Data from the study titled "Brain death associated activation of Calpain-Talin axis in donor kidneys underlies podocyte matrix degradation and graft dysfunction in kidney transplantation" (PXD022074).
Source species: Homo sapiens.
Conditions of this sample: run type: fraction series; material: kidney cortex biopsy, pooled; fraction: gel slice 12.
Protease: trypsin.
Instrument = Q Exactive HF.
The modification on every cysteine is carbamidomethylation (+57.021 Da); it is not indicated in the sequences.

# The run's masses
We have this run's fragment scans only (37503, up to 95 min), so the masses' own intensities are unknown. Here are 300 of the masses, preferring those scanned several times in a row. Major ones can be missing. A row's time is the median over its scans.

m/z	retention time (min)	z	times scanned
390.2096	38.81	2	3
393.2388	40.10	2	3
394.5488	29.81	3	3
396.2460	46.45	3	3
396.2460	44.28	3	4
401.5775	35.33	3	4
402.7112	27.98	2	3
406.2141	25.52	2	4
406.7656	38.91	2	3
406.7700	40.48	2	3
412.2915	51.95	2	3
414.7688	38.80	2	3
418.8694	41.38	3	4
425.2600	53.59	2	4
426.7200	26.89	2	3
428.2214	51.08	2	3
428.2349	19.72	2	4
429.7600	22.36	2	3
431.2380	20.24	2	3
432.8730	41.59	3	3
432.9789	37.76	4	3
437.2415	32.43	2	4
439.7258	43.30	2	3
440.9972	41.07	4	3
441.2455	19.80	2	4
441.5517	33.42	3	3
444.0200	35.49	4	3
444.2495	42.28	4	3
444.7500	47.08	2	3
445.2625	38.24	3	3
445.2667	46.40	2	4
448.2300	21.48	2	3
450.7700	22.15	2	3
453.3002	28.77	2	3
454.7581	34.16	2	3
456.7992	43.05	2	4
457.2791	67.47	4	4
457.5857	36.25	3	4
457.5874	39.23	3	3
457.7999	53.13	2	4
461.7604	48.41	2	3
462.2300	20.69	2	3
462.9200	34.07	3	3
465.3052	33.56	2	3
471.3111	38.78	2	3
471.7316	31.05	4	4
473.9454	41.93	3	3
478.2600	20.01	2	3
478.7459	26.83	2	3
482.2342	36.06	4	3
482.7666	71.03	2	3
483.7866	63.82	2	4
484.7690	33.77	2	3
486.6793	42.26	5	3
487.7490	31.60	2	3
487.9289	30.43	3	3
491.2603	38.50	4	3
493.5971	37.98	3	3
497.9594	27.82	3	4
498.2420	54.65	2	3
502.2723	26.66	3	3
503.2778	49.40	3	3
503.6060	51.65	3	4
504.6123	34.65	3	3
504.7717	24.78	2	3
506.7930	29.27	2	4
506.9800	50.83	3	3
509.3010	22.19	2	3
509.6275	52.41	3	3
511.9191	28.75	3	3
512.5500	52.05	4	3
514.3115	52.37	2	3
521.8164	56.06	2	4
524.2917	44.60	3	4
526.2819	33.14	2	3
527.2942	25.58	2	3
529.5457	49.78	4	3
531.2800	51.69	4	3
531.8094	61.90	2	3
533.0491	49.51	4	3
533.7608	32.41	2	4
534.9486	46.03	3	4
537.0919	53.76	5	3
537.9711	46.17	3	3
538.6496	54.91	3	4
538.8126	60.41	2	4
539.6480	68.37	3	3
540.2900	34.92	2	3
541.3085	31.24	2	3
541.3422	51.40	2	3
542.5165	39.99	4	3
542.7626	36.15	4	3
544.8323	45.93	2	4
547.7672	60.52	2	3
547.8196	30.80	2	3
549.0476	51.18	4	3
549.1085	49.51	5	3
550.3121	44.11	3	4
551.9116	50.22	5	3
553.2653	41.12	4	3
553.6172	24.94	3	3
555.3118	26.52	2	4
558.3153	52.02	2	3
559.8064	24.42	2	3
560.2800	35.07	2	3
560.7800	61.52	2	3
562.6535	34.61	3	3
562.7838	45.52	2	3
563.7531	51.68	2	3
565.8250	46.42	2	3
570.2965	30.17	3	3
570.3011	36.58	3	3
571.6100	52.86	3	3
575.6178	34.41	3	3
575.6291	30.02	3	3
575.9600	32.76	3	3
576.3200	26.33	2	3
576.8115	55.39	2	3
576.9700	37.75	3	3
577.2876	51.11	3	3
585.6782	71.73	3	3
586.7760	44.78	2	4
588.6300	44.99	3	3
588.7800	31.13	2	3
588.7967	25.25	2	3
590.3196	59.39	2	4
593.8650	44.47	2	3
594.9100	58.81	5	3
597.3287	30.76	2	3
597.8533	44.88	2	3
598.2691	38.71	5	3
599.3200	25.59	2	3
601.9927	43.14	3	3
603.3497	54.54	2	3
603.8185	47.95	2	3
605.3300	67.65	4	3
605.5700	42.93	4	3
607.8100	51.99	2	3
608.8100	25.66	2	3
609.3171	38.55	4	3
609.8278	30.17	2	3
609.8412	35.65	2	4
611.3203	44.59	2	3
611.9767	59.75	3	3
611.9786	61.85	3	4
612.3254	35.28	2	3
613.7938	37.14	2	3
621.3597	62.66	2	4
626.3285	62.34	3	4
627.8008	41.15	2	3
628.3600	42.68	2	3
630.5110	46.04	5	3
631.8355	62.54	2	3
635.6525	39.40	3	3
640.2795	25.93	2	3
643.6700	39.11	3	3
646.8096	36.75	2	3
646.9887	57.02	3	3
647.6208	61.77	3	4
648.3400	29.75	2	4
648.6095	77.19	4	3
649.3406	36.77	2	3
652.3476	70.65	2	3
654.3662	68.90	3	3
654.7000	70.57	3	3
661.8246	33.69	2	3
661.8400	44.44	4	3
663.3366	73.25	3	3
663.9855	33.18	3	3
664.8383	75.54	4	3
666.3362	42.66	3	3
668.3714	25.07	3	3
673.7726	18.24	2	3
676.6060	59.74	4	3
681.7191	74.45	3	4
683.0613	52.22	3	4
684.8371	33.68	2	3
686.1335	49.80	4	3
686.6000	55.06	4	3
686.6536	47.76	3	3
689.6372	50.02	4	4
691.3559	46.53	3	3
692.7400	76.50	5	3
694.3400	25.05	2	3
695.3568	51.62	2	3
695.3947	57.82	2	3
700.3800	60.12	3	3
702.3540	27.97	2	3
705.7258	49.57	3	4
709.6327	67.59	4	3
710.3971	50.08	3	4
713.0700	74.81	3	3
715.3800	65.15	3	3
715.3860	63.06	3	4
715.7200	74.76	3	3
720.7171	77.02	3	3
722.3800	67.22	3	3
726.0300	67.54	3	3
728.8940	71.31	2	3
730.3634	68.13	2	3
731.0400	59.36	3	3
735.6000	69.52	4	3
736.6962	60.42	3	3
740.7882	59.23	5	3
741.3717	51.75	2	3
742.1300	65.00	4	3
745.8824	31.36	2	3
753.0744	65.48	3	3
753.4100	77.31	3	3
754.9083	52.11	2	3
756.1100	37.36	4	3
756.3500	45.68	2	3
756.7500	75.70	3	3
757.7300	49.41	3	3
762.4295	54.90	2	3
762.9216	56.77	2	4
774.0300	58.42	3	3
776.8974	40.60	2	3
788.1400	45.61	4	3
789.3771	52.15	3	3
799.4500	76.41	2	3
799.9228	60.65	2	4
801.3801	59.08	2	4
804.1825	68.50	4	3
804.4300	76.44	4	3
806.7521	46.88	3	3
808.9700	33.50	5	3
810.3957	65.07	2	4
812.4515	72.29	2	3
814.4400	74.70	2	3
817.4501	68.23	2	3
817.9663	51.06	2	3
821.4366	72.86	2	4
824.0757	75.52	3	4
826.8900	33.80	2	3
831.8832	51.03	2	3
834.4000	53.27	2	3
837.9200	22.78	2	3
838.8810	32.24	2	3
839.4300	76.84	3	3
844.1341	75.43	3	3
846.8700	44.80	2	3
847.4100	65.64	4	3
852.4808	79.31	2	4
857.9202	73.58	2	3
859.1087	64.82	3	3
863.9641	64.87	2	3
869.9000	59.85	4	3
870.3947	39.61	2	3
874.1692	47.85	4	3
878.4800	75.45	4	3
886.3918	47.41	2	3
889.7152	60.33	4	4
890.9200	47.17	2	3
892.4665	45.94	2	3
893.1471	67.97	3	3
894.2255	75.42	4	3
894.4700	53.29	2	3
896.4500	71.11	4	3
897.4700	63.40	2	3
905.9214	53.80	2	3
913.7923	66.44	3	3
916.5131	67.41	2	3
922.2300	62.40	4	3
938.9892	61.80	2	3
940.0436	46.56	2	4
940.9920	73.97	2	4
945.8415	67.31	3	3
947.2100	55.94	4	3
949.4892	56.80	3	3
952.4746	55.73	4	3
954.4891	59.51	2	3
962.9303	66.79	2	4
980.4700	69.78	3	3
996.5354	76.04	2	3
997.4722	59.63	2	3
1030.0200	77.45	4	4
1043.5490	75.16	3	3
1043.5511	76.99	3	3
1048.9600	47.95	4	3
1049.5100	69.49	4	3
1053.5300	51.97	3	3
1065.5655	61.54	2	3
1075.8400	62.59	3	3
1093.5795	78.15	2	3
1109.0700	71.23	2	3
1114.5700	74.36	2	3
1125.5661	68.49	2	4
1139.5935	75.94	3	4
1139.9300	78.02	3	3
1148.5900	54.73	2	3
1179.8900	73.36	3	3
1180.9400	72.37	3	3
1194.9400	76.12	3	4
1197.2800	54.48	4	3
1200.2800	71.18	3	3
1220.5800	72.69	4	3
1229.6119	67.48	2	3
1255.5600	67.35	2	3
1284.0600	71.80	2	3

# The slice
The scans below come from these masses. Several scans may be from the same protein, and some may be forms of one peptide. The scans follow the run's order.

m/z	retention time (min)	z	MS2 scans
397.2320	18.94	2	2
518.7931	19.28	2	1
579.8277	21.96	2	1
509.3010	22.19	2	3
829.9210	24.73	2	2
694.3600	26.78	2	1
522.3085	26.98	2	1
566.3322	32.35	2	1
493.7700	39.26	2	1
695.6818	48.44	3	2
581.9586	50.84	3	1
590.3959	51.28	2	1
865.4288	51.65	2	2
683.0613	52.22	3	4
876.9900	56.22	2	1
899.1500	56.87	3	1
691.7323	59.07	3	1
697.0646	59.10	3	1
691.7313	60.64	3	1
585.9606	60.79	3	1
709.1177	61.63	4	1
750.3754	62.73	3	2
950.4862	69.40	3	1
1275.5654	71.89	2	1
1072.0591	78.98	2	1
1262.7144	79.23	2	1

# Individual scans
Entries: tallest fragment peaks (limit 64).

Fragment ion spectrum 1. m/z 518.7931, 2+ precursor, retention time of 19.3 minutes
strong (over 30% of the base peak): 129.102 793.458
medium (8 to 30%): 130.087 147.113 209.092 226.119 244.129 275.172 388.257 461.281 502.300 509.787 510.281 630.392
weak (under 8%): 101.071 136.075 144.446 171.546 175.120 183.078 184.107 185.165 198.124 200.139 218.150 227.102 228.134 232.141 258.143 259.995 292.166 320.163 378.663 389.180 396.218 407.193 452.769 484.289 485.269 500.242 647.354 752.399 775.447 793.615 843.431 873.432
Marked peaks:
mz,ion
147.113,y1 +K
218.150,y2 +A
275.172,y3 +G
388.257,y4 +I
502.300,y5 +N
630.392,y6 +K
793.458,y7 +Y
461.281,y8^2+ +K
244.129,b2 +DK
407.193,b3 +Y
129.102,y1-18
130.087,y1-17
200.139,y2-18
258.143,y3-17
485.269,y5-17
452.769,y8-17^2+
226.119,b2-18
227.102,b2-17
389.180,b3-18
509.787,parent-18^2+
510.281,parent-17^2+
228.134,internal NI
292.166,internal KY
136.075,immonium Y
Best match: DKYKNIGAK (secure)

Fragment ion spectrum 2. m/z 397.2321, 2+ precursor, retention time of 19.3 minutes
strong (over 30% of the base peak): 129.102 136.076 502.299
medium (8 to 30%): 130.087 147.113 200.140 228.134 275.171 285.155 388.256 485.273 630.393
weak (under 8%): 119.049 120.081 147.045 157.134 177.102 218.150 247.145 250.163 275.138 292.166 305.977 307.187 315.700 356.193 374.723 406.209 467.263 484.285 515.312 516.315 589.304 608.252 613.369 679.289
Against scan 1, the neutral mass is about 243.12 Da lighter. Recurring here: that scan's y1, y2, y3, y4, y5 and y6.
Marked peaks:
mz,ion
147.113,y1 +K
218.150,y2 +A
275.171,y3 +G
388.256,y4 +I
502.299,y5 +N
630.393,y6 +K
315.700,y6^2+
292.166,b2 +YK
406.209,b3 +N
129.102,y1-18
130.087,y1-17
200.140,y2-18
485.273,y5-17
613.369,y6-17
307.187,y6-17^2+
275.138,b2-17
228.134,internal NI
285.155,internal NIG
356.193,internal NIGA
136.076,immonium Y
Best match: YKNIGAK (secure)

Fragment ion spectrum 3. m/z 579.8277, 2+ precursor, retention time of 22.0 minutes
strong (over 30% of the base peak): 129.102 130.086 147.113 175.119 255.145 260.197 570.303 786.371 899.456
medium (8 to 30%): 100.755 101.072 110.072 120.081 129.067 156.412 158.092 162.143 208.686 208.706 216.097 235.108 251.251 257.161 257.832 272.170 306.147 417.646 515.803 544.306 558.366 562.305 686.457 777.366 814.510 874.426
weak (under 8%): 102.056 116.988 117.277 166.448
Marked peaks:
mz,ion
147.113,y1 +K
260.197,y2 +I
558.366,y5 +GQI
686.457,y6 +K
814.510,y7 +Q
515.803,y9^2+ +SE
544.306,y10^2+ +G
129.067,b2 +AG
216.097,b3 +S
786.371,b8
899.456,b9 +I
129.102,y1-18
130.086,y1-17
101.072,a2
257.161,internal QK
102.056,immonium E
Best match: AGSEQKGQIIK (secure)

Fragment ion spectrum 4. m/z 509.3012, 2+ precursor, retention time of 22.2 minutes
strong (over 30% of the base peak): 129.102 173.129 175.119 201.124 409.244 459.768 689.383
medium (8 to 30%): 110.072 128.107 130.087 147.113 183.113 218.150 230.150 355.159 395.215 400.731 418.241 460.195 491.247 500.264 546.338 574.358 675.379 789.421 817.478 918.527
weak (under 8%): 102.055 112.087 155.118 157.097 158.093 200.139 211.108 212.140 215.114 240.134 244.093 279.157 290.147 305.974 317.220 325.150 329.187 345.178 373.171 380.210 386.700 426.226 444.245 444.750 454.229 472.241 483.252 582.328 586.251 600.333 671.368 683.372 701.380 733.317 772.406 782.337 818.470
Marked peaks:
mz,ion
147.113,y1 +K
218.150,y2 +A
317.220,y3 +V
574.358,y6 +GVT
689.383,y7 +D
817.478,y8 +K
409.244,y8^2+
918.527,y9 +T
459.768,y9^2+
201.124,b2 +VT
444.245,b4 +KD
600.333,b6 +GV
701.380,b7 +T
400.731,b8^2+ +V
129.102,y1-18
130.087,y1-17
200.139,y2-18
671.368,y7-18
183.113,b2-18
483.252,b5-18
582.328,b6-18
683.372,b7-18
173.129,a2
157.097,internal GV
212.140,internal TK-18
230.150,internal TK
345.178,internal TKD
373.171,internal DGVT
Best match: VTKDGVTVAK (secure)

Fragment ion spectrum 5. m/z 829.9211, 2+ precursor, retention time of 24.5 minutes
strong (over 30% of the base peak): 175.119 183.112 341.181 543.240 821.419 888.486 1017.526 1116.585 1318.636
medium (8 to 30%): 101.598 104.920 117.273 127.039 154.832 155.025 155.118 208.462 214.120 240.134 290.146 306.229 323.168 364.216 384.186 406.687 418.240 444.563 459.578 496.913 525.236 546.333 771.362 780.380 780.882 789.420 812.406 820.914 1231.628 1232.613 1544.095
Marked peaks:
mz,ion
175.119,y1 +R
290.146,y2 +D
418.240,y3 +K
546.333,y4 +K
789.420,y6 +NE
888.486,y7 +V
1017.526,y8 +E
1116.585,y9 +V
1231.628,y10 +D
183.112,b2 +[+26.0157]-VG
240.134,b3 +G
341.181,b4 +T
543.240,b6 +SD
323.168,b4-18
525.236,b6-18
155.118,a2
820.914,parent-18^2+
214.120,internal VN
821.419,parent-18^2+ 13C
Best match: [+26.0157]-VGGTSDVEVNEKKDR (probable)

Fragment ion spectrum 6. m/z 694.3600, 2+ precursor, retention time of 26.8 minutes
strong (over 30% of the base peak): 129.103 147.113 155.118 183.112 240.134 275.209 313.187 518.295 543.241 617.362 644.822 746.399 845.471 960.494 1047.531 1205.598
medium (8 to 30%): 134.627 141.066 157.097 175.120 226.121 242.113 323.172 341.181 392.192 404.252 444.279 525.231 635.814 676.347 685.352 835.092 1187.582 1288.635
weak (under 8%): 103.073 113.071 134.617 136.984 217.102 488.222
Marked peaks: none made
Best match: not identified

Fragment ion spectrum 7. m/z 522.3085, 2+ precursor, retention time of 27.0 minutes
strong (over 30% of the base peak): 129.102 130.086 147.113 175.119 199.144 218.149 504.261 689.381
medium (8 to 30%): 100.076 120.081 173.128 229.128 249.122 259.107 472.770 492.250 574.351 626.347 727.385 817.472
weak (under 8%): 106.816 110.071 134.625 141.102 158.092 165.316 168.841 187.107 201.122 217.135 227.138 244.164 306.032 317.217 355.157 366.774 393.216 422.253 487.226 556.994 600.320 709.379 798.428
Marked peaks:
mz,ion
147.113,y1 +K
218.149,y2 +A
317.217,y3 +V
574.351,y6 +GVT
689.381,y7 +D
817.472,y8 +K
227.138,b2 +[+26.0157]-VT
626.347,b6
727.385,b7 +T
129.102,y1-18
130.086,y1-17
201.122,y2-17
709.379,b7-18
199.144,a2
Best match: [+26.0157]-VTKDGVTVAK (uncertain)

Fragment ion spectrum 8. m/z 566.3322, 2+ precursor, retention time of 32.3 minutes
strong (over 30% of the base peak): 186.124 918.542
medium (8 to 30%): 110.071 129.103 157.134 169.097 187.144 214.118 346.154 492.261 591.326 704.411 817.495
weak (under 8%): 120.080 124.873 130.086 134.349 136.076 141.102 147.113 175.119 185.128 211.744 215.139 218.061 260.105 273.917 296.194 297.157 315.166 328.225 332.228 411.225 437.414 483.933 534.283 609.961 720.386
Marked peaks:
mz,ion
147.113,y1 +K
332.228,y3 +GK
492.261,y4 +C
591.326,y5 +V
704.411,y6 +L
817.495,y7 +L
918.542,y8 +T
214.118,b2 +NV
315.166,b3 +T
129.103,y1-18
130.086,y1-17
297.157,b3-18
411.225,b4-17
186.124,a2
187.144,internal TL-28
215.139,internal TL
218.061,internal CG
260.105,internal VC
346.154,internal CGK
Best match: NVTLLVCGKK (secure)

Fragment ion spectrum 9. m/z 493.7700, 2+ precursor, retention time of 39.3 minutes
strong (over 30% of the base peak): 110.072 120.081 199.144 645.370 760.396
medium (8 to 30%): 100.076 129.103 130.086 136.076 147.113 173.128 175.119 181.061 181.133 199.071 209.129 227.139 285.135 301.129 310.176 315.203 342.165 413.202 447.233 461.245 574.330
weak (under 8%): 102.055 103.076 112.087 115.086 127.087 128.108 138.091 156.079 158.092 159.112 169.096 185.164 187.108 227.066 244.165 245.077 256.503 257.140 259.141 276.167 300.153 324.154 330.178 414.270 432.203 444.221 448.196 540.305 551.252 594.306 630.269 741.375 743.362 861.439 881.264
Marked peaks:
mz,ion
175.119,y1 +R
276.167,y2 +T
461.245,y4 +NA
574.330,y5 +L
645.370,y6 +A
760.396,y7 +D
861.439,y8 +T
227.139,b2 +[+26.0157]-VT
342.165,b3 +D
413.202,b4 +A
158.092,y1-17
259.141,y2-17
330.178,y3-17
444.221,y4-17
743.362,y7-17
209.129,b2-18
324.154,b3-18
199.144,a2
300.153,internal DAL
112.087,immonium R-17
Best match: [+26.0157]-VTDALNATR (probable)

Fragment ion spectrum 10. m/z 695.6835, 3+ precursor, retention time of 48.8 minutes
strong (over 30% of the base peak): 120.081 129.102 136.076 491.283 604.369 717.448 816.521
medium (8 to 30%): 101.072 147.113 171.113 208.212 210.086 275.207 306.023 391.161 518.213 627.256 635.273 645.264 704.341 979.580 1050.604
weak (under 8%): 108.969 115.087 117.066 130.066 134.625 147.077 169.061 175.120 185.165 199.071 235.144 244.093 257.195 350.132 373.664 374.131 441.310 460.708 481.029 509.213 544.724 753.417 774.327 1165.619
Marked peaks:
mz,ion
147.113,y1 +K
275.207,y2 +K
491.283,y4 +SE
604.369,y5 +L
717.448,y6 +L
816.521,y7 +V
979.580,y8 +Y
1050.604,y9 +A
645.264,b5
460.708,b7^2+ +FQ
518.213,b8^2+ +D
635.273,b10^2+ +AY
129.102,y1-18
257.195,y2-18
210.086,b2-18
627.256,b5-18
774.327,b6-18
509.213,b8-18^2+
544.724,b9-18^2+
244.093,internal QD
350.132,internal DAY
391.161,internal FQD
101.072,immonium Q
120.081,immonium F
136.076,immonium Y
Best match: [+42.0106]-GQKCEFQDAYVLLSEKK (probable)

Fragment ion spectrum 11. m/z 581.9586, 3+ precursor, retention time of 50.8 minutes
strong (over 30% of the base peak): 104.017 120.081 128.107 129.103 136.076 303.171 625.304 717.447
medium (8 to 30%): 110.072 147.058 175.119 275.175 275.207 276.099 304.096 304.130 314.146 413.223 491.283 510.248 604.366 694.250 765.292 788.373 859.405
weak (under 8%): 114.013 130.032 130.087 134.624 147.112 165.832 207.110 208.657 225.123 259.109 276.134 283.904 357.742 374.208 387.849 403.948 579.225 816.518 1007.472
Relative to scan 10, this peptide measures about 341.17 Da lighter. Shared peaks include that scan's y1, y2, y4, y5, y6 and y7. Shifted by that mass: scan 10's b5 to 304.096 (b2 here).
Marked peaks:
mz,ion
147.112,y1 +K
275.207,y2 +K
491.283,y4 +SE
604.366,y5 +L
717.447,y6 +L
816.518,y7 +V
304.096,b2 +CE[+14.0157]
579.225,b4 +FQ
694.250,b5 +D
765.292,b6 +A
129.103,y1-18
130.087,y1-17
276.099,a2
276.134,internal FQ
120.081,immonium F
136.076,immonium Y
Best match: CE[+14.0157]FQDAYVLLSEKK (probable)

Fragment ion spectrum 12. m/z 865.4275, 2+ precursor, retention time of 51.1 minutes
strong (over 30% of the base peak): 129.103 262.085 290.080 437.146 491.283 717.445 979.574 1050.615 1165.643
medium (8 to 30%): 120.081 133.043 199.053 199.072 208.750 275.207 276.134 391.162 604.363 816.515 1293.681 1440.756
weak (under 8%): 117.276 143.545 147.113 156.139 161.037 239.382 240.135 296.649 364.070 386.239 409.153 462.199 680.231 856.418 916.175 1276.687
Against scan 11, the neutral mass is about 14.01 Da lighter. Shared peaks include scan 11's y1, y2, y4, y5, y6 and y7. Moved by the same mass: scan 11's b2 to 290.080, b5 to 680.231.
Marked peaks:
mz,ion
147.113,y1 +K
275.207,y2 +K
491.283,y4 +SE
604.363,y5 +L
717.445,y6 +L
816.515,y7 +V
979.574,y8 +Y
1050.615,y9 +A
1165.643,y10 +D
1293.681,y11 +Q
1440.756,y12 +F
290.080,b2 +CE
437.146,b3 +F
680.231,b5 +QD
129.103,y1-18
386.239,y3-18
1276.687,y11-17
133.043,a1
262.085,a2
409.153,a3
856.418,parent-18^2+
276.134,internal FQ
391.162,internal FQD
462.199,internal FQDA
120.081,immonium F
Best match: CEFQDAYVLLSEKK (secure)

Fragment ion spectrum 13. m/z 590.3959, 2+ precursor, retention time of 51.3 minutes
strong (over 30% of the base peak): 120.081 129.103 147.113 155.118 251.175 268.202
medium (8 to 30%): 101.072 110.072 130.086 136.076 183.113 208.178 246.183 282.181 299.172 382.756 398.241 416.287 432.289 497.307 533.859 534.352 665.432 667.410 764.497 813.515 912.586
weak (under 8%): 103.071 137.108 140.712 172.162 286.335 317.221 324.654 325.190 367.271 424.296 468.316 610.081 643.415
Marked peaks:
mz,ion
147.113,y1 +K
246.183,y2 +V
317.221,y3 +A
416.287,y4 +V
643.415,y6 +QV
813.515,y8 +GL
912.586,y9 +V
268.202,b2 +[+26.0157]-LK
367.271,b3 +V
424.296,b4 +G
665.432,b6 +LQ
764.497,b7 +V
382.756,b7^2+
432.289,b8^2+ +V
129.103,y1-18
130.086,y1-17
251.175,b2-17
299.172,internal GLQ
398.241,internal VGLQ
101.072,immonium Q
Best match: [+26.0157]-LKVGLQVVAVK (probable)

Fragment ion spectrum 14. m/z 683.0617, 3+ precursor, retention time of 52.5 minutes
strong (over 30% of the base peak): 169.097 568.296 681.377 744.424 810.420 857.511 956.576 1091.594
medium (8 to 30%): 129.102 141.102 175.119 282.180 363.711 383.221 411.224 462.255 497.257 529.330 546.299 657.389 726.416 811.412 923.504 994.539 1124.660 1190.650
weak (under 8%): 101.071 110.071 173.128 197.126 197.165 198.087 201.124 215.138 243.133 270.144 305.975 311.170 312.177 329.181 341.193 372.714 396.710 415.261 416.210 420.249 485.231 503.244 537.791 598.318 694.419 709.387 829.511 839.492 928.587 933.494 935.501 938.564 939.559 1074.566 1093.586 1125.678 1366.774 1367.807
Marked peaks:
mz,ion
175.119,y1 +R
312.177,y2 +H
497.257,y4 +NA
568.296,y5 +A
681.377,y6 +I
341.193,y6^2+
810.420,y7 +E
923.504,y8 +L
462.255,y8^2+
994.539,y9 +A
1091.594,y10 +P
546.299,y10^2+
1190.650,y11 +V
529.330,b5
657.389,b6 +Q
744.424,b7 +S
372.714,b7^2+
857.511,b8 +I
956.576,b9 +V
1124.660,b11 +PA
1366.774,b13 +LE
396.710,y7-18^2+
1074.566,y10-17
537.791,y10-17^2+
726.416,b7-18
363.711,b7-18^2+
839.492,b8-18
420.249,b8-18^2+
938.564,b9-18
939.559,b9-17
829.511,a8
141.102,internal PA-28
169.097,internal PA
173.128,internal IS-28
197.126,internal VP
201.124,internal IS
215.138,internal LE-28
243.133,internal LE
282.180,internal PAL
311.170,internal SIQ-18
329.181,internal SIQ
411.224,internal PALE
416.210,internal SSIQ
101.071,immonium Q
110.071,immonium H
Best match: KISSIQSIVPALEIANAHR (secure)

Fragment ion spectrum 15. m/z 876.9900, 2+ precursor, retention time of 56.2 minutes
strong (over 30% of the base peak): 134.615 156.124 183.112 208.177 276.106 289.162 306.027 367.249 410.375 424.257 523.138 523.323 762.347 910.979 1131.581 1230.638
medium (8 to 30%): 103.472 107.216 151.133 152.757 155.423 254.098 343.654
Marked peaks:
mz,ion
289.162,y2 +NR
762.347,y7
1131.581,y11
1230.638,y12 +V
183.112,b2 +[+26.0157]-VG
424.257,b4 +LQ
523.323,b5 +V
Best match: [+26.0157]-VGLQVVAVKAPGFGDNR (outside chance)

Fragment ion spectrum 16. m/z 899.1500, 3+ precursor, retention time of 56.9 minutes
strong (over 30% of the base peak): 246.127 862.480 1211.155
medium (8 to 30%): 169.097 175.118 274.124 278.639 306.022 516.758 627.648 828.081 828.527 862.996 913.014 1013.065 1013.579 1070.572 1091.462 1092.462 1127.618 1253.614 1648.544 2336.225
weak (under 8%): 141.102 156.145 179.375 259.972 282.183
Marked peaks:
mz,ion
175.118,y1 +R
828.527,y7
862.480,y15^2+
913.014,y16^2+ +T
1013.065,y18^2+ +SL
1070.572,y19^2+ +D
1211.155,y22^2+ +PAL
274.124,b2 +CI
1253.614,b12
246.127,a2
141.102,internal PA-28
169.097,internal PA
282.183,internal IPA
Best match: CIPALDSLTPANEDQKIGIEIIKR selected as M+1 (probable)

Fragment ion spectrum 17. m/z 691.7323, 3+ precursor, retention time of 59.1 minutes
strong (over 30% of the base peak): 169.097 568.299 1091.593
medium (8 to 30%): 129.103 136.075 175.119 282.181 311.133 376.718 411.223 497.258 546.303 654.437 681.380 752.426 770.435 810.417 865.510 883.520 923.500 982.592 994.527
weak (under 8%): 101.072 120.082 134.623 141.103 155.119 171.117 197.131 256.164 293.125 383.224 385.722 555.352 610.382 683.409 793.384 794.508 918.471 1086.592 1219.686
Compared with scan 14, this peptide measures about 26.01 Da heavier. Shared peaks include that scan's y4, y5, y6, y7, y8, y9, y10 and y10^2+. Moved by the same mass, divided by the ion's charge: scan 14's b5 to 555.352, b6 to 683.409, b7 to 770.435, b7^2+ to 385.722, b8 to 883.520.
Marked peaks:
mz,ion
175.119,y1 +R
497.258,y4 +NAH
568.299,y5 +A
681.380,y6 +I
810.417,y7 +E
923.500,y8 +L
994.527,y9 +A
1091.593,y10 +P
546.303,y10^2+
155.119,b1 +[+26.0157]-K
555.352,b5
683.409,b6 +Q
770.435,b7 +S
385.722,b7^2+
883.520,b8 +I
982.592,b9 +V
793.384,y7-17
752.426,b7-18
376.718,b7-18^2+
865.510,b8-18
141.103,internal PA-28
169.097,internal PA
282.181,internal PAL
411.223,internal PALE
101.072,immonium Q
Best match: [+26.0157]-KISSIQSIVPALEIANAHR (probable)

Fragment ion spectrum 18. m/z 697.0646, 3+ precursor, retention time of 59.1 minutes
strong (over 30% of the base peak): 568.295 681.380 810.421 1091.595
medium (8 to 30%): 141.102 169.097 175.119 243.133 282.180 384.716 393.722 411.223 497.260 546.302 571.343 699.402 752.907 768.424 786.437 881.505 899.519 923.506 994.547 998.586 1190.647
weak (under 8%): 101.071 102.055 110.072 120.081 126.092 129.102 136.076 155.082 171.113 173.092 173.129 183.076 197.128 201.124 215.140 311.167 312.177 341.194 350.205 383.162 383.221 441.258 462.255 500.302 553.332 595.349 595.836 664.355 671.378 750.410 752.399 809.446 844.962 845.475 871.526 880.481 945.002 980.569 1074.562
Relative to scan 14, the neutral mass is about 42.01 Da heavier. The peaks in common include scan 14's y6, y6^2+, y7, y8, y8^2+, y9, y10 and y10^2+. Shifted by that mass, divided by the ion's charge: scan 14's b5 to 571.343, b6 to 699.402, b7 to 786.437, b7^2+ to 393.722, b8 to 899.519.
Marked peaks:
mz,ion
175.119,y1 +R
312.177,y2 +H
497.260,y4 +NA
568.295,y5 +A
681.380,y6 +I
341.194,y6^2+
810.421,y7 +E
923.506,y8 +L
462.255,y8^2+
994.547,y9 +A
1091.595,y10 +P
546.302,y10^2+
595.836,y11^2+ +V
171.113,b1 +[+42.0106]-K
571.343,b5
699.402,b6 +Q
350.205,b6^2+
786.437,b7 +S
393.722,b7^2+
899.519,b8 +I
998.586,b9 +V
664.355,y6-17
1074.562,y10-17
553.332,b5-18
768.424,b7-18
384.716,b7-18^2+
881.505,b8-18
441.258,b8-18^2+
980.569,b9-18
845.475,b16-17^2+
871.526,a8
141.102,internal PA-28
169.097,internal PA
173.129,internal IS-28
197.128,internal VP
201.124,internal IS
215.140,internal LE-28
243.133,internal LE
282.180,internal PAL
411.223,internal PALE
595.349,internal PALEIA
101.071,immonium Q
102.055,immonium E
110.072,immonium H
Best match: [+42.0106]-KISSIQSIVPALEIANAHR (probable)

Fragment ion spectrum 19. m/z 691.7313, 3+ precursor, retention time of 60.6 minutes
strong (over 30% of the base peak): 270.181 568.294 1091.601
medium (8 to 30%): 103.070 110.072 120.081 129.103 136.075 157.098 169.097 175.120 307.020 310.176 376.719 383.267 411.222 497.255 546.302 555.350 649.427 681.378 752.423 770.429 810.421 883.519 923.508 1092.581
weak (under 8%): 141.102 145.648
Same precursor as scan 17, but 2 min later. The peaks in common include that scan's y1, y4, y5, y6, y7, y8, y10 and y10^2+.
Marked peaks:
mz,ion
175.120,y1 +R
497.255,y4 +NAH
568.294,y5 +A
681.378,y6 +I
810.421,y7 +E
923.508,y8 +L
1091.601,y10 +PA
546.302,y10^2+
555.350,b5
770.429,b7 +QS
883.519,b8 +I
752.423,b7-18
376.719,b7-18^2+
141.102,internal PA-28
169.097,internal PA
411.222,internal PALE
110.072,immonium H
Best match: [+26.0157]-KISSIQSIVPALEIANAHR (favoured)

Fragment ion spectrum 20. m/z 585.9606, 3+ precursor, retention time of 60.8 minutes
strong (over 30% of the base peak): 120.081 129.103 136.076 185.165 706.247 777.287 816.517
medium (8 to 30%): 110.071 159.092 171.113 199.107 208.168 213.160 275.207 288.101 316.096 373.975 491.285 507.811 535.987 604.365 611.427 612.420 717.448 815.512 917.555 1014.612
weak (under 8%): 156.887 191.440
Relative to scan 12, the neutral mass is about 26.02 Da heavier. The peaks in common include scan 12's y2, y4, y5, y6 and y7. Shifted by that mass: scan 12's b2 to 316.096, b5 to 706.247.
Marked peaks:
mz,ion
275.207,y2 +KK
491.285,y4 +SE
604.365,y5 +L
717.448,y6 +L
816.517,y7 +V
316.096,b2 +[+26.0157]-CE
706.247,b5 +FQD
777.287,b6 +A
129.103,y1-18
288.101,a2
185.165,internal VL-28
213.160,internal VL
120.081,immonium F
136.076,immonium Y
Best match: [+26.0157]-CEFQDAYVLLSEKK (probable)

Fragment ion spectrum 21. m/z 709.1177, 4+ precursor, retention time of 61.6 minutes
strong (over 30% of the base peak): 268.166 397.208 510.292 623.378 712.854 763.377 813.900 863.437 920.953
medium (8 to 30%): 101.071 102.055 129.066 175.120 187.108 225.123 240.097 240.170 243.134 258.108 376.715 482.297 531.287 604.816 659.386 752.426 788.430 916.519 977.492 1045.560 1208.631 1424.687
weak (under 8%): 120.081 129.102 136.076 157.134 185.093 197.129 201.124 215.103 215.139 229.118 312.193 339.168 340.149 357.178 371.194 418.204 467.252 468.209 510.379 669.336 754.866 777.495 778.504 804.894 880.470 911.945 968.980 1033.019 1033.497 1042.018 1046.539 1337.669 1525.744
Marked peaks:
mz,ion
175.120,y1 +R
418.204,y3 +NE
531.287,y4 +L
659.386,y5 +K
788.430,y6 +E
916.519,y7 +K
1045.560,y8 +E
1208.631,y9 +Y
604.816,y9^2+
1337.669,y10 +E
669.336,y10^2+
1424.687,y11 +S
712.854,y11^2+
1525.744,y12 +T
763.377,y12^2+
813.900,y13^2+ +T
863.437,y14^2+ +V
920.953,y15^2+ +D
977.492,y16^2+ +L
268.166,b2 +[+26.0157]-IQ
397.208,b3 +E
510.292,b4 +I
623.378,b5 +I
752.426,b6 +E
880.470,b7 +Q
754.866,y12-17^2+
804.894,y13-18^2+
911.945,y15-18^2+
968.980,y16-17^2+
1033.019,y17-17^2+
240.170,a2
482.297,a4
187.108,internal DV-28
201.124,internal VT
215.103,internal DV
215.139,internal EI-28
225.123,internal EI-18
229.118,internal LD
240.097,internal QE-18
243.134,internal EI
258.108,internal QE
357.178,internal QLD
371.194,internal QEI
101.071,immonium Q
102.055,immonium E
136.076,immonium Y
Best match: [+26.0157]-IQEIIEQLDVTTSEYEKEKLNER (probable)

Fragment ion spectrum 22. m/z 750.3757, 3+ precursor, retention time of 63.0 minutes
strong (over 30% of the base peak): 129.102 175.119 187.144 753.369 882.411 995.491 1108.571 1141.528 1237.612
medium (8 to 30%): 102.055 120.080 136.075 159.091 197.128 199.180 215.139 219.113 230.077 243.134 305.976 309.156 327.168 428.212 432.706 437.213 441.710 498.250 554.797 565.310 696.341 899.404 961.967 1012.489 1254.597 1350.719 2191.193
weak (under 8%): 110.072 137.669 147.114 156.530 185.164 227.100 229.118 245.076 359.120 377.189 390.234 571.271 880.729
Marked peaks:
mz,ion
175.119,y1 +R
437.213,y3 +FD
219.113,y3^2+
565.310,y4 +K
696.341,y5 +M
753.369,y6 +G
377.189,y6^2+
882.411,y7 +E
441.710,y7^2+
995.491,y8 +I
498.250,y8^2+
1108.571,y9 +I
554.797,y9^2+
1237.612,y10 +E
1350.719,y11 +L
961.967,y16^2+
327.168,b3 +[+26.0157]-DGK
428.212,b4 +T
899.404,b8
1012.489,b9 +L
1141.528,b10 +E
571.271,b10^2+
1254.597,b11 +I
432.706,y7-18^2+
309.156,b3-18
187.144,internal TL-28
197.128,internal TL-18
215.139,internal TL
230.077,internal ND
243.134,internal EL
245.076,internal DE
359.120,internal NDE
102.055,immonium E
120.080,immonium F
Best match: [+26.0157]-DGKTLNDELEIIEGMKFDR (favoured)

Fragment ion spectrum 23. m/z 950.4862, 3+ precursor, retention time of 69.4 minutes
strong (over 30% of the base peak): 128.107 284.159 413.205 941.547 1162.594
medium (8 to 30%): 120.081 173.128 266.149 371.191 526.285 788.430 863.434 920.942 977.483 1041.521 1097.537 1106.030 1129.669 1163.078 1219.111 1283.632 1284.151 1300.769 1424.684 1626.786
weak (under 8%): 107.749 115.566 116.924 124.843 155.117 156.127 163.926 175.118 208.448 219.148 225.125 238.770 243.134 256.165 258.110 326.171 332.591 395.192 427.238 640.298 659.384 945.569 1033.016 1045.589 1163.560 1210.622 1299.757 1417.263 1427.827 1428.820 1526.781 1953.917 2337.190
Against scan 21, the neutral mass is about 16.00 Da heavier. Recurring here: scan 21's y1, y5, y6, y11, y14^2+, y15^2+ and y16^2+. Shifted by that mass: that scan's b2 to 284.159, b3 to 413.205, b4 to 526.285.
Marked peaks:
mz,ion
175.118,y1 +R
266.149,y4^2+ +LNE
659.384,y5 +K
788.430,y6 +E
1424.684,y11
1626.786,y13 +TT
863.434,y14^2+ +V
920.942,y15^2+ +D
977.483,y16^2+ +L
1041.521,y17^2+ +Q
1106.030,y18^2+ +E
1162.594,y19^2+ +I
1219.111,y20^2+ +I
1283.632,y21^2+ +E
284.159,b2 +[+42.0106]-IQ
413.205,b3 +E
526.285,b4 +I
1033.016,y17-17^2+
1097.537,y18-17^2+
1210.622,y20-17^2+
395.192,b3-18
128.107,a1
256.165,a2
243.134,internal EI
258.110,internal QE
371.191,internal QEI
Best match: [+42.0106]-IQEIIEQLDVTTSEYEKEKLNER (favoured)

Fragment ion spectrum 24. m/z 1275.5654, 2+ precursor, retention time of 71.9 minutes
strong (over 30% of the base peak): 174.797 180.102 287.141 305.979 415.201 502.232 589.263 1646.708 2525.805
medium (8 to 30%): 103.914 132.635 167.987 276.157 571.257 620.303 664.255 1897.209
Marked peaks:
mz,ion
276.157,y2 +EK
620.303,y5 +NMV
1646.708,y15
287.141,b2 +[+26.0157]-IM[+15.9949]
415.201,b3 +Q
502.232,b4 +S
589.263,b5 +S
571.257,b5-18
Best match: [+26.0157]-IM[+15.9949]QSSSEVGYDAMAGDFVNMVEK (uncertain)

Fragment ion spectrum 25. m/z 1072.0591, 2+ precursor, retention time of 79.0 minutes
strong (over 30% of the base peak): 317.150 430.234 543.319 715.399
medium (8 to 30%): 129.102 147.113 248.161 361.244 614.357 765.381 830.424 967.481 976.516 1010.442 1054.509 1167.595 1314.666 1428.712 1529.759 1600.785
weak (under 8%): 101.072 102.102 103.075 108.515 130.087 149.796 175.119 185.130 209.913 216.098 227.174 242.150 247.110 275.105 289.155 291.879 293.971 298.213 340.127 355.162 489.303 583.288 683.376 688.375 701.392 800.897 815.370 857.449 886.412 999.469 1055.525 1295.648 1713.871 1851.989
Marked peaks:
mz,ion
175.119,y1 +R
765.381,y6
999.469,y8 +PH
1314.666,y11 +TTL
1428.712,y12 +N
1529.759,y13 +T
1600.785,y14 +A
800.897,y14^2+
543.319,b5
614.357,b6 +A
715.399,b7 +T
101.072,immonium Q
Best match: SVIRSATNTTLPHMLMSQR (favoured)

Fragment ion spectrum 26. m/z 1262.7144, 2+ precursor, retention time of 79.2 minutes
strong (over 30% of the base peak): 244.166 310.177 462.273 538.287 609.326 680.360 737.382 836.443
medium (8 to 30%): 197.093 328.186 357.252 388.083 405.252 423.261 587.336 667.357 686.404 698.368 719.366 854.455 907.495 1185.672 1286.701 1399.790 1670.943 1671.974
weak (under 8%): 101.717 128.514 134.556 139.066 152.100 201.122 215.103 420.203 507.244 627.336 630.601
Marked peaks:
mz,ion
244.166,y2 +PK
357.252,y3 +I
587.336,y5 +TE
686.404,y6 +V
1185.672,y11
1286.701,y12 +T
1399.790,y13 +L
1670.943,y16 +ASL
215.103,b2 +[+42.0106]-TA
328.186,b3 +L
627.336,b6 +LDA
698.368,b7 +A
854.455,b9 +GV
197.093,b2-18
310.177,b3-18
423.261,b4-18
538.287,b5-18
609.326,b6-18
680.360,b7-18
737.382,b8-18
836.443,b9-18
907.495,b10-18
201.122,internal SL
Best match: [+42.0106]-TALLDAAGVASLLTTAEVVVTEIPK (uncertain)

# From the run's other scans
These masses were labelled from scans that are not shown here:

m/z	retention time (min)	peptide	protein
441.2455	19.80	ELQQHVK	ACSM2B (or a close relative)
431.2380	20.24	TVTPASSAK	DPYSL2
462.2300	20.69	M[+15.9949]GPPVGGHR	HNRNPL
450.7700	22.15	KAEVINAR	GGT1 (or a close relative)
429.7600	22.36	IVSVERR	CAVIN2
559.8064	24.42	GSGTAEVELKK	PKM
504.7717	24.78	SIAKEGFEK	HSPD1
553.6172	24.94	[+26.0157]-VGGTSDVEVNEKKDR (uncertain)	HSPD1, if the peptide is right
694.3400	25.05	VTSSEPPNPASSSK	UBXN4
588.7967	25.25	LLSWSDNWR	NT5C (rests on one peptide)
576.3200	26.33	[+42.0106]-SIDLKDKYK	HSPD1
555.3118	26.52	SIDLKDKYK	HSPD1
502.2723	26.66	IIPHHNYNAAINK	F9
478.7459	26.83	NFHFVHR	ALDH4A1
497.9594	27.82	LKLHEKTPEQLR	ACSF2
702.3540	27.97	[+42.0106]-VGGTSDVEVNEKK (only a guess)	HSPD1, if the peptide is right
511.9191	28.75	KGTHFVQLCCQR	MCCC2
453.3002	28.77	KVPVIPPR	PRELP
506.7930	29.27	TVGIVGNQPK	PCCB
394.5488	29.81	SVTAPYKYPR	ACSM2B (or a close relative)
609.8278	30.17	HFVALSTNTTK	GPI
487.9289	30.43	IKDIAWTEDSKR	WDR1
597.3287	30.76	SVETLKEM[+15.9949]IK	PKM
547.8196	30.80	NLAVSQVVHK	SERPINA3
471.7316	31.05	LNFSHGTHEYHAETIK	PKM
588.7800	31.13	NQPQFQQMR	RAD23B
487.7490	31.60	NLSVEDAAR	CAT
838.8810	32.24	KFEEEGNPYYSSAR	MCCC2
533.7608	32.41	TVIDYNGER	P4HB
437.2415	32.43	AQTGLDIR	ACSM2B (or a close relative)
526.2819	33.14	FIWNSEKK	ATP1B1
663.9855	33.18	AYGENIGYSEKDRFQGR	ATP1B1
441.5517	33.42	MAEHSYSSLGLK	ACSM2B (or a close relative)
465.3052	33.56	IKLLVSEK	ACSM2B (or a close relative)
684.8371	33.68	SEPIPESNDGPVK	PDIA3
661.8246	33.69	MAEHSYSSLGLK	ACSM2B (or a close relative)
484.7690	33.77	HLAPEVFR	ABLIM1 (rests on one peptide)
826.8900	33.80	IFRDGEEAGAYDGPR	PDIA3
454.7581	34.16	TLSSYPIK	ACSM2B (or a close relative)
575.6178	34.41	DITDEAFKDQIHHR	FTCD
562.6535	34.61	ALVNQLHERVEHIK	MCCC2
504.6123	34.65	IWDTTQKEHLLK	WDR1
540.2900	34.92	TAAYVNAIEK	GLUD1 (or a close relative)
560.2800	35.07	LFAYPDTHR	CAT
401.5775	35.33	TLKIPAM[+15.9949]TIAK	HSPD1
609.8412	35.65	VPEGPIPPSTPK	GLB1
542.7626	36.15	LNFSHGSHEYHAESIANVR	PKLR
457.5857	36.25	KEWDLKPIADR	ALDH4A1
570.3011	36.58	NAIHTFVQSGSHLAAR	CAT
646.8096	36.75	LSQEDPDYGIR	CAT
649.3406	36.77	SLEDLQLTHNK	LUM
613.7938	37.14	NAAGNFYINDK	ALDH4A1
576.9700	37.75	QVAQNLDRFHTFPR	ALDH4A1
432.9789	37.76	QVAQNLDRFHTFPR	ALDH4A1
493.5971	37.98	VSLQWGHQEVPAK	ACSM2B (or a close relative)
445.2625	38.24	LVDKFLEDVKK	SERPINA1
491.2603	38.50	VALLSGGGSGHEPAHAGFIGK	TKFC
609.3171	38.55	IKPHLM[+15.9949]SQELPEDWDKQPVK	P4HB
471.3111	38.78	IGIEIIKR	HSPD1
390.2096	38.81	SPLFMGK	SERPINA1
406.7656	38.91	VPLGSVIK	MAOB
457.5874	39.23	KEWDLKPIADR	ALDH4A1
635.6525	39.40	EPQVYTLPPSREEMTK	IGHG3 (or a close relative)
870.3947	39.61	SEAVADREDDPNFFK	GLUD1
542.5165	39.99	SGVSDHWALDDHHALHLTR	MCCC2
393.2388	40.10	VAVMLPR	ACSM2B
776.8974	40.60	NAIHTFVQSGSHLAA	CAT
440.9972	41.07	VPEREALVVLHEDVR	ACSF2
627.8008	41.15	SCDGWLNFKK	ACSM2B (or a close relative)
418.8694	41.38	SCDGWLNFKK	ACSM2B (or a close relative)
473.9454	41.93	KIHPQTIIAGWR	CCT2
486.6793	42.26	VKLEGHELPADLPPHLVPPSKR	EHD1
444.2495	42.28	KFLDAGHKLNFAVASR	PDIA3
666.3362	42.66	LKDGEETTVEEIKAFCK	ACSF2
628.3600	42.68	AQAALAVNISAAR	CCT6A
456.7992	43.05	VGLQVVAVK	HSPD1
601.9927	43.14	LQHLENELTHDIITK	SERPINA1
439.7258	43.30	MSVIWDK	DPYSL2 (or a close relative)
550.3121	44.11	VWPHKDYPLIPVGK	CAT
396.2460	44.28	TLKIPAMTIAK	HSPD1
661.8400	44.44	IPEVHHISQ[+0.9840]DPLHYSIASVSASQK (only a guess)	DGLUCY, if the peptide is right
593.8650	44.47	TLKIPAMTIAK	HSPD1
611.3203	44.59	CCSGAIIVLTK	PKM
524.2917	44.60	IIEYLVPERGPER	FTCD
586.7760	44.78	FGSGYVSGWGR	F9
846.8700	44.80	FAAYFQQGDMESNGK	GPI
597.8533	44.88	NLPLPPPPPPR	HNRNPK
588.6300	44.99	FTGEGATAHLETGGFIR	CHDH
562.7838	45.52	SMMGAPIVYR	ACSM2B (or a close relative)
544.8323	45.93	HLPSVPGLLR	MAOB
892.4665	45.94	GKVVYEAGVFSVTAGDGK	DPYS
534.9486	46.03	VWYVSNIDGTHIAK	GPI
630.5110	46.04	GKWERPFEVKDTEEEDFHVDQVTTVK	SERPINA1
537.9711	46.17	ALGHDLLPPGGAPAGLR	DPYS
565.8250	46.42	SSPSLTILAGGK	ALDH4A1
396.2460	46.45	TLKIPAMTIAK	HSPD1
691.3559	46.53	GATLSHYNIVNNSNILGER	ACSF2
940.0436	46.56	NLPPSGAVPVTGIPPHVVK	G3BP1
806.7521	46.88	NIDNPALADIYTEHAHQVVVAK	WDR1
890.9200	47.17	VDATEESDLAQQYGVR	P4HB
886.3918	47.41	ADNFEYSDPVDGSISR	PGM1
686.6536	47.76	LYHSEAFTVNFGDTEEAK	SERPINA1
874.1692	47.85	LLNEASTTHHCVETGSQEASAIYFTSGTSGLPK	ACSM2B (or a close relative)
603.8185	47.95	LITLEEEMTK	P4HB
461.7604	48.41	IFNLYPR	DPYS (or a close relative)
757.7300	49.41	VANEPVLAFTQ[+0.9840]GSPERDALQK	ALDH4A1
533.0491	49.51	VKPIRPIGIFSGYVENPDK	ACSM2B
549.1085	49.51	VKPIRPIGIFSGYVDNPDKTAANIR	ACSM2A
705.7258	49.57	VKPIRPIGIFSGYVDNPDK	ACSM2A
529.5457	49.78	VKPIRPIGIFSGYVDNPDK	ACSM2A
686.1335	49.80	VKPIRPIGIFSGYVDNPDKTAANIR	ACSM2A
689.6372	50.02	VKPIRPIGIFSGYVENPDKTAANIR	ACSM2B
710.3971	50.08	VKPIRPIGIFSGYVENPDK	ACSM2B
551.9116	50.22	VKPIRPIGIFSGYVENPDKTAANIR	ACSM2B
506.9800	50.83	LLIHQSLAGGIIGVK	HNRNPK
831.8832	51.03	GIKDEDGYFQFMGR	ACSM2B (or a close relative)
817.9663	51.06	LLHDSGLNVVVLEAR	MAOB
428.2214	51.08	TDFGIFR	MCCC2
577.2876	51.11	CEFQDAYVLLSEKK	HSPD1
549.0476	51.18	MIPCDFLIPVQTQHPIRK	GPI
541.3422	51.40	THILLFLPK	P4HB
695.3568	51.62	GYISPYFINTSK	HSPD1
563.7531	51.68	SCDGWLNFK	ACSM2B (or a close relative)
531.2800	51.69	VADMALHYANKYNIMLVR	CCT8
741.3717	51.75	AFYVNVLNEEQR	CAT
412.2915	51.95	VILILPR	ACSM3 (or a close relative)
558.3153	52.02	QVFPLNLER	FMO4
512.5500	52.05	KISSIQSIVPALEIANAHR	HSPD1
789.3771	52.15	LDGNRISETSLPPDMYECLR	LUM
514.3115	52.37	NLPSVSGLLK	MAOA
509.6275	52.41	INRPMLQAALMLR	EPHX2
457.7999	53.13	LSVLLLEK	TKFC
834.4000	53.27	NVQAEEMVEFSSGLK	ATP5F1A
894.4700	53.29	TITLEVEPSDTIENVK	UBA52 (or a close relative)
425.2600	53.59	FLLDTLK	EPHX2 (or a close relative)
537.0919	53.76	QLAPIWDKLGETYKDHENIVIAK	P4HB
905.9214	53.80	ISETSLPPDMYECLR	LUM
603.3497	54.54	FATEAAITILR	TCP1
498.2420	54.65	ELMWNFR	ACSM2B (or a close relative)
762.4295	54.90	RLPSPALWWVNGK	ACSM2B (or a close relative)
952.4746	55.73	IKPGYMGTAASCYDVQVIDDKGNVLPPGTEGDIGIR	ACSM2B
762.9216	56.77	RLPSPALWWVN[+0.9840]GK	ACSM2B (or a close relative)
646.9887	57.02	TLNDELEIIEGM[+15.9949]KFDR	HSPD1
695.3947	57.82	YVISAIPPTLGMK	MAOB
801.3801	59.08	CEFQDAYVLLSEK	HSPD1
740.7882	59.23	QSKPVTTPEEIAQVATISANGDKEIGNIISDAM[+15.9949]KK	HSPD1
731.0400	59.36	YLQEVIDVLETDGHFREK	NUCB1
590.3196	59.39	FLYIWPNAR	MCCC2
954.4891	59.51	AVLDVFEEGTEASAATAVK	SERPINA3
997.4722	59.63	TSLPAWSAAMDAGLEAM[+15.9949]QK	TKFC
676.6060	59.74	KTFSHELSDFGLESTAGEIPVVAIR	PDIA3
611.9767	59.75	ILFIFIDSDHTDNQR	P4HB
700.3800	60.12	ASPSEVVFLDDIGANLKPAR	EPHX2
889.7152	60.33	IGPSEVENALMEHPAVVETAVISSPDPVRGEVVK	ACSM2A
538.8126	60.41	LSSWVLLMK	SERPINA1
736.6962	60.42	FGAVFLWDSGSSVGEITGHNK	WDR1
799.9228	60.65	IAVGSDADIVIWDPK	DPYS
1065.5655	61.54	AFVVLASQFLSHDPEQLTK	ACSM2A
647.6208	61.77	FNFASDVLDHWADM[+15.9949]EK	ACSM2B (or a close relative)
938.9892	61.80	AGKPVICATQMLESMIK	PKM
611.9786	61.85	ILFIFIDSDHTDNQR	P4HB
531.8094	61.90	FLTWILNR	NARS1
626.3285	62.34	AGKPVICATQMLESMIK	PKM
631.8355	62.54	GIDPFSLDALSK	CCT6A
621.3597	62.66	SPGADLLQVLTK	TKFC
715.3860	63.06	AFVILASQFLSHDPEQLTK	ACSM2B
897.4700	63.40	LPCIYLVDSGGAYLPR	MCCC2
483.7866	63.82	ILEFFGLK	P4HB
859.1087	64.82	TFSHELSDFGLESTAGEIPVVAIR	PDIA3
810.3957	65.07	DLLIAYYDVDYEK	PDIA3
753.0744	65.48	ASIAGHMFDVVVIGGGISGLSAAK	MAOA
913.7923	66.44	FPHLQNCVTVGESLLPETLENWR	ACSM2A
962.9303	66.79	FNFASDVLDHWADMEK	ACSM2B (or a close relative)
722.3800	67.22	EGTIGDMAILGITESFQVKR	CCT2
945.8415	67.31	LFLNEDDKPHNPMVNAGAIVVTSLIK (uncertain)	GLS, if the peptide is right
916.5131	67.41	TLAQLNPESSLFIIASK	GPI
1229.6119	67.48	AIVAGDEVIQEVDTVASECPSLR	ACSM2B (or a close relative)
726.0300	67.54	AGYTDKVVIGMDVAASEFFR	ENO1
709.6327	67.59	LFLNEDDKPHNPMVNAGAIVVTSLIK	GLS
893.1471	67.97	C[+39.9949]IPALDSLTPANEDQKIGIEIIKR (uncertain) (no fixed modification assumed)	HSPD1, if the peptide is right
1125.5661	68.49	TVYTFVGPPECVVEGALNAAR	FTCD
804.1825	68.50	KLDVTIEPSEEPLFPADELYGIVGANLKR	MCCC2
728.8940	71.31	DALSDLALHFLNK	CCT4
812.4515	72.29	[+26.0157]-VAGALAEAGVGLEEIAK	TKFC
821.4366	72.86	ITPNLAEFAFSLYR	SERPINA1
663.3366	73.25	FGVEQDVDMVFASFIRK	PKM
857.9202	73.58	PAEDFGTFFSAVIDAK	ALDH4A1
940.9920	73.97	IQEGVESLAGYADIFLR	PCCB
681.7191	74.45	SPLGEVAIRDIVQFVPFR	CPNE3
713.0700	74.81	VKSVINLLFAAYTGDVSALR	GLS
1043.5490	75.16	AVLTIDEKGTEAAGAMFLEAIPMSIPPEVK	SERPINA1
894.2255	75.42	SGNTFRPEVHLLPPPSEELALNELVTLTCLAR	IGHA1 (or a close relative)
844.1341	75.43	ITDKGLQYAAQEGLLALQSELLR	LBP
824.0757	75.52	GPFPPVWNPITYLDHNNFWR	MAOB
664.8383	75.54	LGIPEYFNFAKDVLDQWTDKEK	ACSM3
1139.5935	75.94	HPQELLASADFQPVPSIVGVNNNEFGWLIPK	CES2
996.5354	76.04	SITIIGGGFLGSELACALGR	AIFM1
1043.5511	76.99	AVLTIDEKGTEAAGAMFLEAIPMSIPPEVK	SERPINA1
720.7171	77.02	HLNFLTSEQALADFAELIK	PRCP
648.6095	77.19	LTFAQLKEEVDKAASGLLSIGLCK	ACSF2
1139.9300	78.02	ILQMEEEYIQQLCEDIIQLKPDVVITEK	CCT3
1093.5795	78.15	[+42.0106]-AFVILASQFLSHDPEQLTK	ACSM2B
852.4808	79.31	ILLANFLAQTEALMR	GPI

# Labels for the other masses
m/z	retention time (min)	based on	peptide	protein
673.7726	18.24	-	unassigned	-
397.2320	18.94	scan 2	YKNIGAK	HSPD1
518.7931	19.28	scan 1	DKYKNIGAK	HSPD1
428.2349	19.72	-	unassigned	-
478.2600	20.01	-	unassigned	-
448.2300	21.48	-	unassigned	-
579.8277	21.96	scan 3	AGSEQKGQIIK	PDZK1
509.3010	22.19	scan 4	VTKDGVTVAK	HSPD1
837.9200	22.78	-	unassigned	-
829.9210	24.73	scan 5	[+26.0157]-VGGTSDVEVNEKKDR	HSPD1
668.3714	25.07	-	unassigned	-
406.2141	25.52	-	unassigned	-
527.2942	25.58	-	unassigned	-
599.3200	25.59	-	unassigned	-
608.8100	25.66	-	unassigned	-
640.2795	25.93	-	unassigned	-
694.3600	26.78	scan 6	unassigned	-
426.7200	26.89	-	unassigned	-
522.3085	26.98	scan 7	[+26.0157]-VTKDGVTVAK (only a guess)	HSPD1, if the peptide is right
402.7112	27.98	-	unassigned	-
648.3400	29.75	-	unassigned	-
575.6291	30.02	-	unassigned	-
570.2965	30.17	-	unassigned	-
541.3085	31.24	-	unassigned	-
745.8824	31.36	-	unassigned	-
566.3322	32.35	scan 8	NVTLLVCGKK	PDZK1 (or a close relative)
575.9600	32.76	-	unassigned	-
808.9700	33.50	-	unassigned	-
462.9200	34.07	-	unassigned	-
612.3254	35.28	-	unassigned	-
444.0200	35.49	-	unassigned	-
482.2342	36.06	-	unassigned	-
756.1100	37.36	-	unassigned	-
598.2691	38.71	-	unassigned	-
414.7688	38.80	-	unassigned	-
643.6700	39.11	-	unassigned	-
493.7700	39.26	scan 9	[+26.0157]-VTDALNATR	HSPD1
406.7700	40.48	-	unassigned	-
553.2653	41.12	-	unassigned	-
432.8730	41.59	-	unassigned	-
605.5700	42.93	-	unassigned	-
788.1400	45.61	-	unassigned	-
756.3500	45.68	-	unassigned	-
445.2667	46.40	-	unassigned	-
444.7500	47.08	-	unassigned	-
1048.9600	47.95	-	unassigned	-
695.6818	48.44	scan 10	[+42.0106]-GQKCEFQDAYVLLSEKK	HSPD1
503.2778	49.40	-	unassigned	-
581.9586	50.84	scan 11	CE[+14.0157]FQDAYVLLSEKK	HSPD1
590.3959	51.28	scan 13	[+26.0157]-LKVGLQVVAVK	HSPD1
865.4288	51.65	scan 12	CEFQDAYVLLSEKK	HSPD1
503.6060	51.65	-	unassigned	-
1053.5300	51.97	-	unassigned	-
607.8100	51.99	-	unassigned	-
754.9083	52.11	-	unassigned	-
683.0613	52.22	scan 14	KISSIQSIVPALEIANAHR	HSPD1
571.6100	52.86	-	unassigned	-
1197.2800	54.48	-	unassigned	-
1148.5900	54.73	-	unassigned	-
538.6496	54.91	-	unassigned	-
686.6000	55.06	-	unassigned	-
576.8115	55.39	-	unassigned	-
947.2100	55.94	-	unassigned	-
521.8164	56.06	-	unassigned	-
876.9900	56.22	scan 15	[+26.0157]-VGLQVVAVKAPGFGDNR (only a guess)	HSPD1, if the peptide is right
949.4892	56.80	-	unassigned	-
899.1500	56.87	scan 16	CIPALDSLTPANEDQKIGIEIIKR selected as M+1	HSPD1
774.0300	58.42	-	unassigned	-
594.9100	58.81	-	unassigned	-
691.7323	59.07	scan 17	[+26.0157]-KISSIQSIVPALEIANAHR	HSPD1
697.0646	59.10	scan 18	[+42.0106]-KISSIQSIVPALEIANAHR	HSPD1
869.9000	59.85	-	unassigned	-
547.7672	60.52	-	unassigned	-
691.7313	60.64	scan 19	[+26.0157]-KISSIQSIVPALEIANAHR (uncertain)	HSPD1, if the peptide is right
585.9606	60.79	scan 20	[+26.0157]-CEFQDAYVLLSEKK	HSPD1
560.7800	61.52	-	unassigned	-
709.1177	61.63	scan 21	[+26.0157]-IQEIIEQLDVTTSEYEKEKLNER	HSPD1
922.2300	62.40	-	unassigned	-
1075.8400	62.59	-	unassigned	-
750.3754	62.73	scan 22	[+26.0157]-DGKTLNDELEIIEGMKFDR (uncertain)	HSPD1, if the peptide is right
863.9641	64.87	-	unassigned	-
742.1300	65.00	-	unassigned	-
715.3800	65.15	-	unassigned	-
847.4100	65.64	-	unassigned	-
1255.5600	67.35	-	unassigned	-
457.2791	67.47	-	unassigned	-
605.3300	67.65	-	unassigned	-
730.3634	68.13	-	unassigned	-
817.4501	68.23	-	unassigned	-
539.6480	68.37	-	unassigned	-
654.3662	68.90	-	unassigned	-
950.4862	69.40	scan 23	[+42.0106]-IQEIIEQLDVTTSEYEKEKLNER (uncertain)	HSPD1, if the peptide is right
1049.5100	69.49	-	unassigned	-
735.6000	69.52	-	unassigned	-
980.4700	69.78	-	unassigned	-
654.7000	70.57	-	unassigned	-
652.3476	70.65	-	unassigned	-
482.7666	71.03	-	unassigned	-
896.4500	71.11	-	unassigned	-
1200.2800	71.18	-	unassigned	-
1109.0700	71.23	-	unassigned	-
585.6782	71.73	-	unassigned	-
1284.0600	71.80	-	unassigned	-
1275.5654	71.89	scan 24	[+26.0157]-IM[+15.9949]QSSSEVGYDAMAGDFVNMVEK (only a guess)	HSPD1, if the peptide is right
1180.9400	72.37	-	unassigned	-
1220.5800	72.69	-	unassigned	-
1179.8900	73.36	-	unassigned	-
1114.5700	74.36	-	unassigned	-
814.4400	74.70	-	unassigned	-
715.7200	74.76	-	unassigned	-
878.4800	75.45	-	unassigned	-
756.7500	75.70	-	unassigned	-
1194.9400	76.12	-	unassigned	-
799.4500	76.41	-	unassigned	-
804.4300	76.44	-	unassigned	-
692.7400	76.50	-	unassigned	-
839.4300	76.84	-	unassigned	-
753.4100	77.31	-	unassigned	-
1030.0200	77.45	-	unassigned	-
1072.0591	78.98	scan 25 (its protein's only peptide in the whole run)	SVIRSATNTTLPHMLMSQR (uncertain)	GATAD2B, if the peptide is right (rests on one peptide)
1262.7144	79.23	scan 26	[+42.0106]-TALLDAAGVASLLTTAEVVVTEIPK (only a guess)	HSPD1, if the peptide is right

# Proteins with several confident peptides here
- Scans 1, 2, 4, 5, 9, 10, 11, 12, 13, 14, 16, 17, 18, 20 and 21: 11 peptides of 60 kDa heat shock protein, mitochondrial (HSPD1, P10809). These scans cover residues 73-82, 88-96, 234-268, 291-301, 371-393, 406-429 and 447-470 of its 573 residues. Scans 7, 15, 19, 22, 23, 24 and 26 may belong here too.
- Scans 3 and 8: 2 peptides of Na(+)/H(+) exchange regulatory cofactor NHE-RF3 (PDZK1, Q5T2W1). These scans cover residues 259-269 and 449-458 of its 519 residues. 1 of the peptides could also come from a close relative.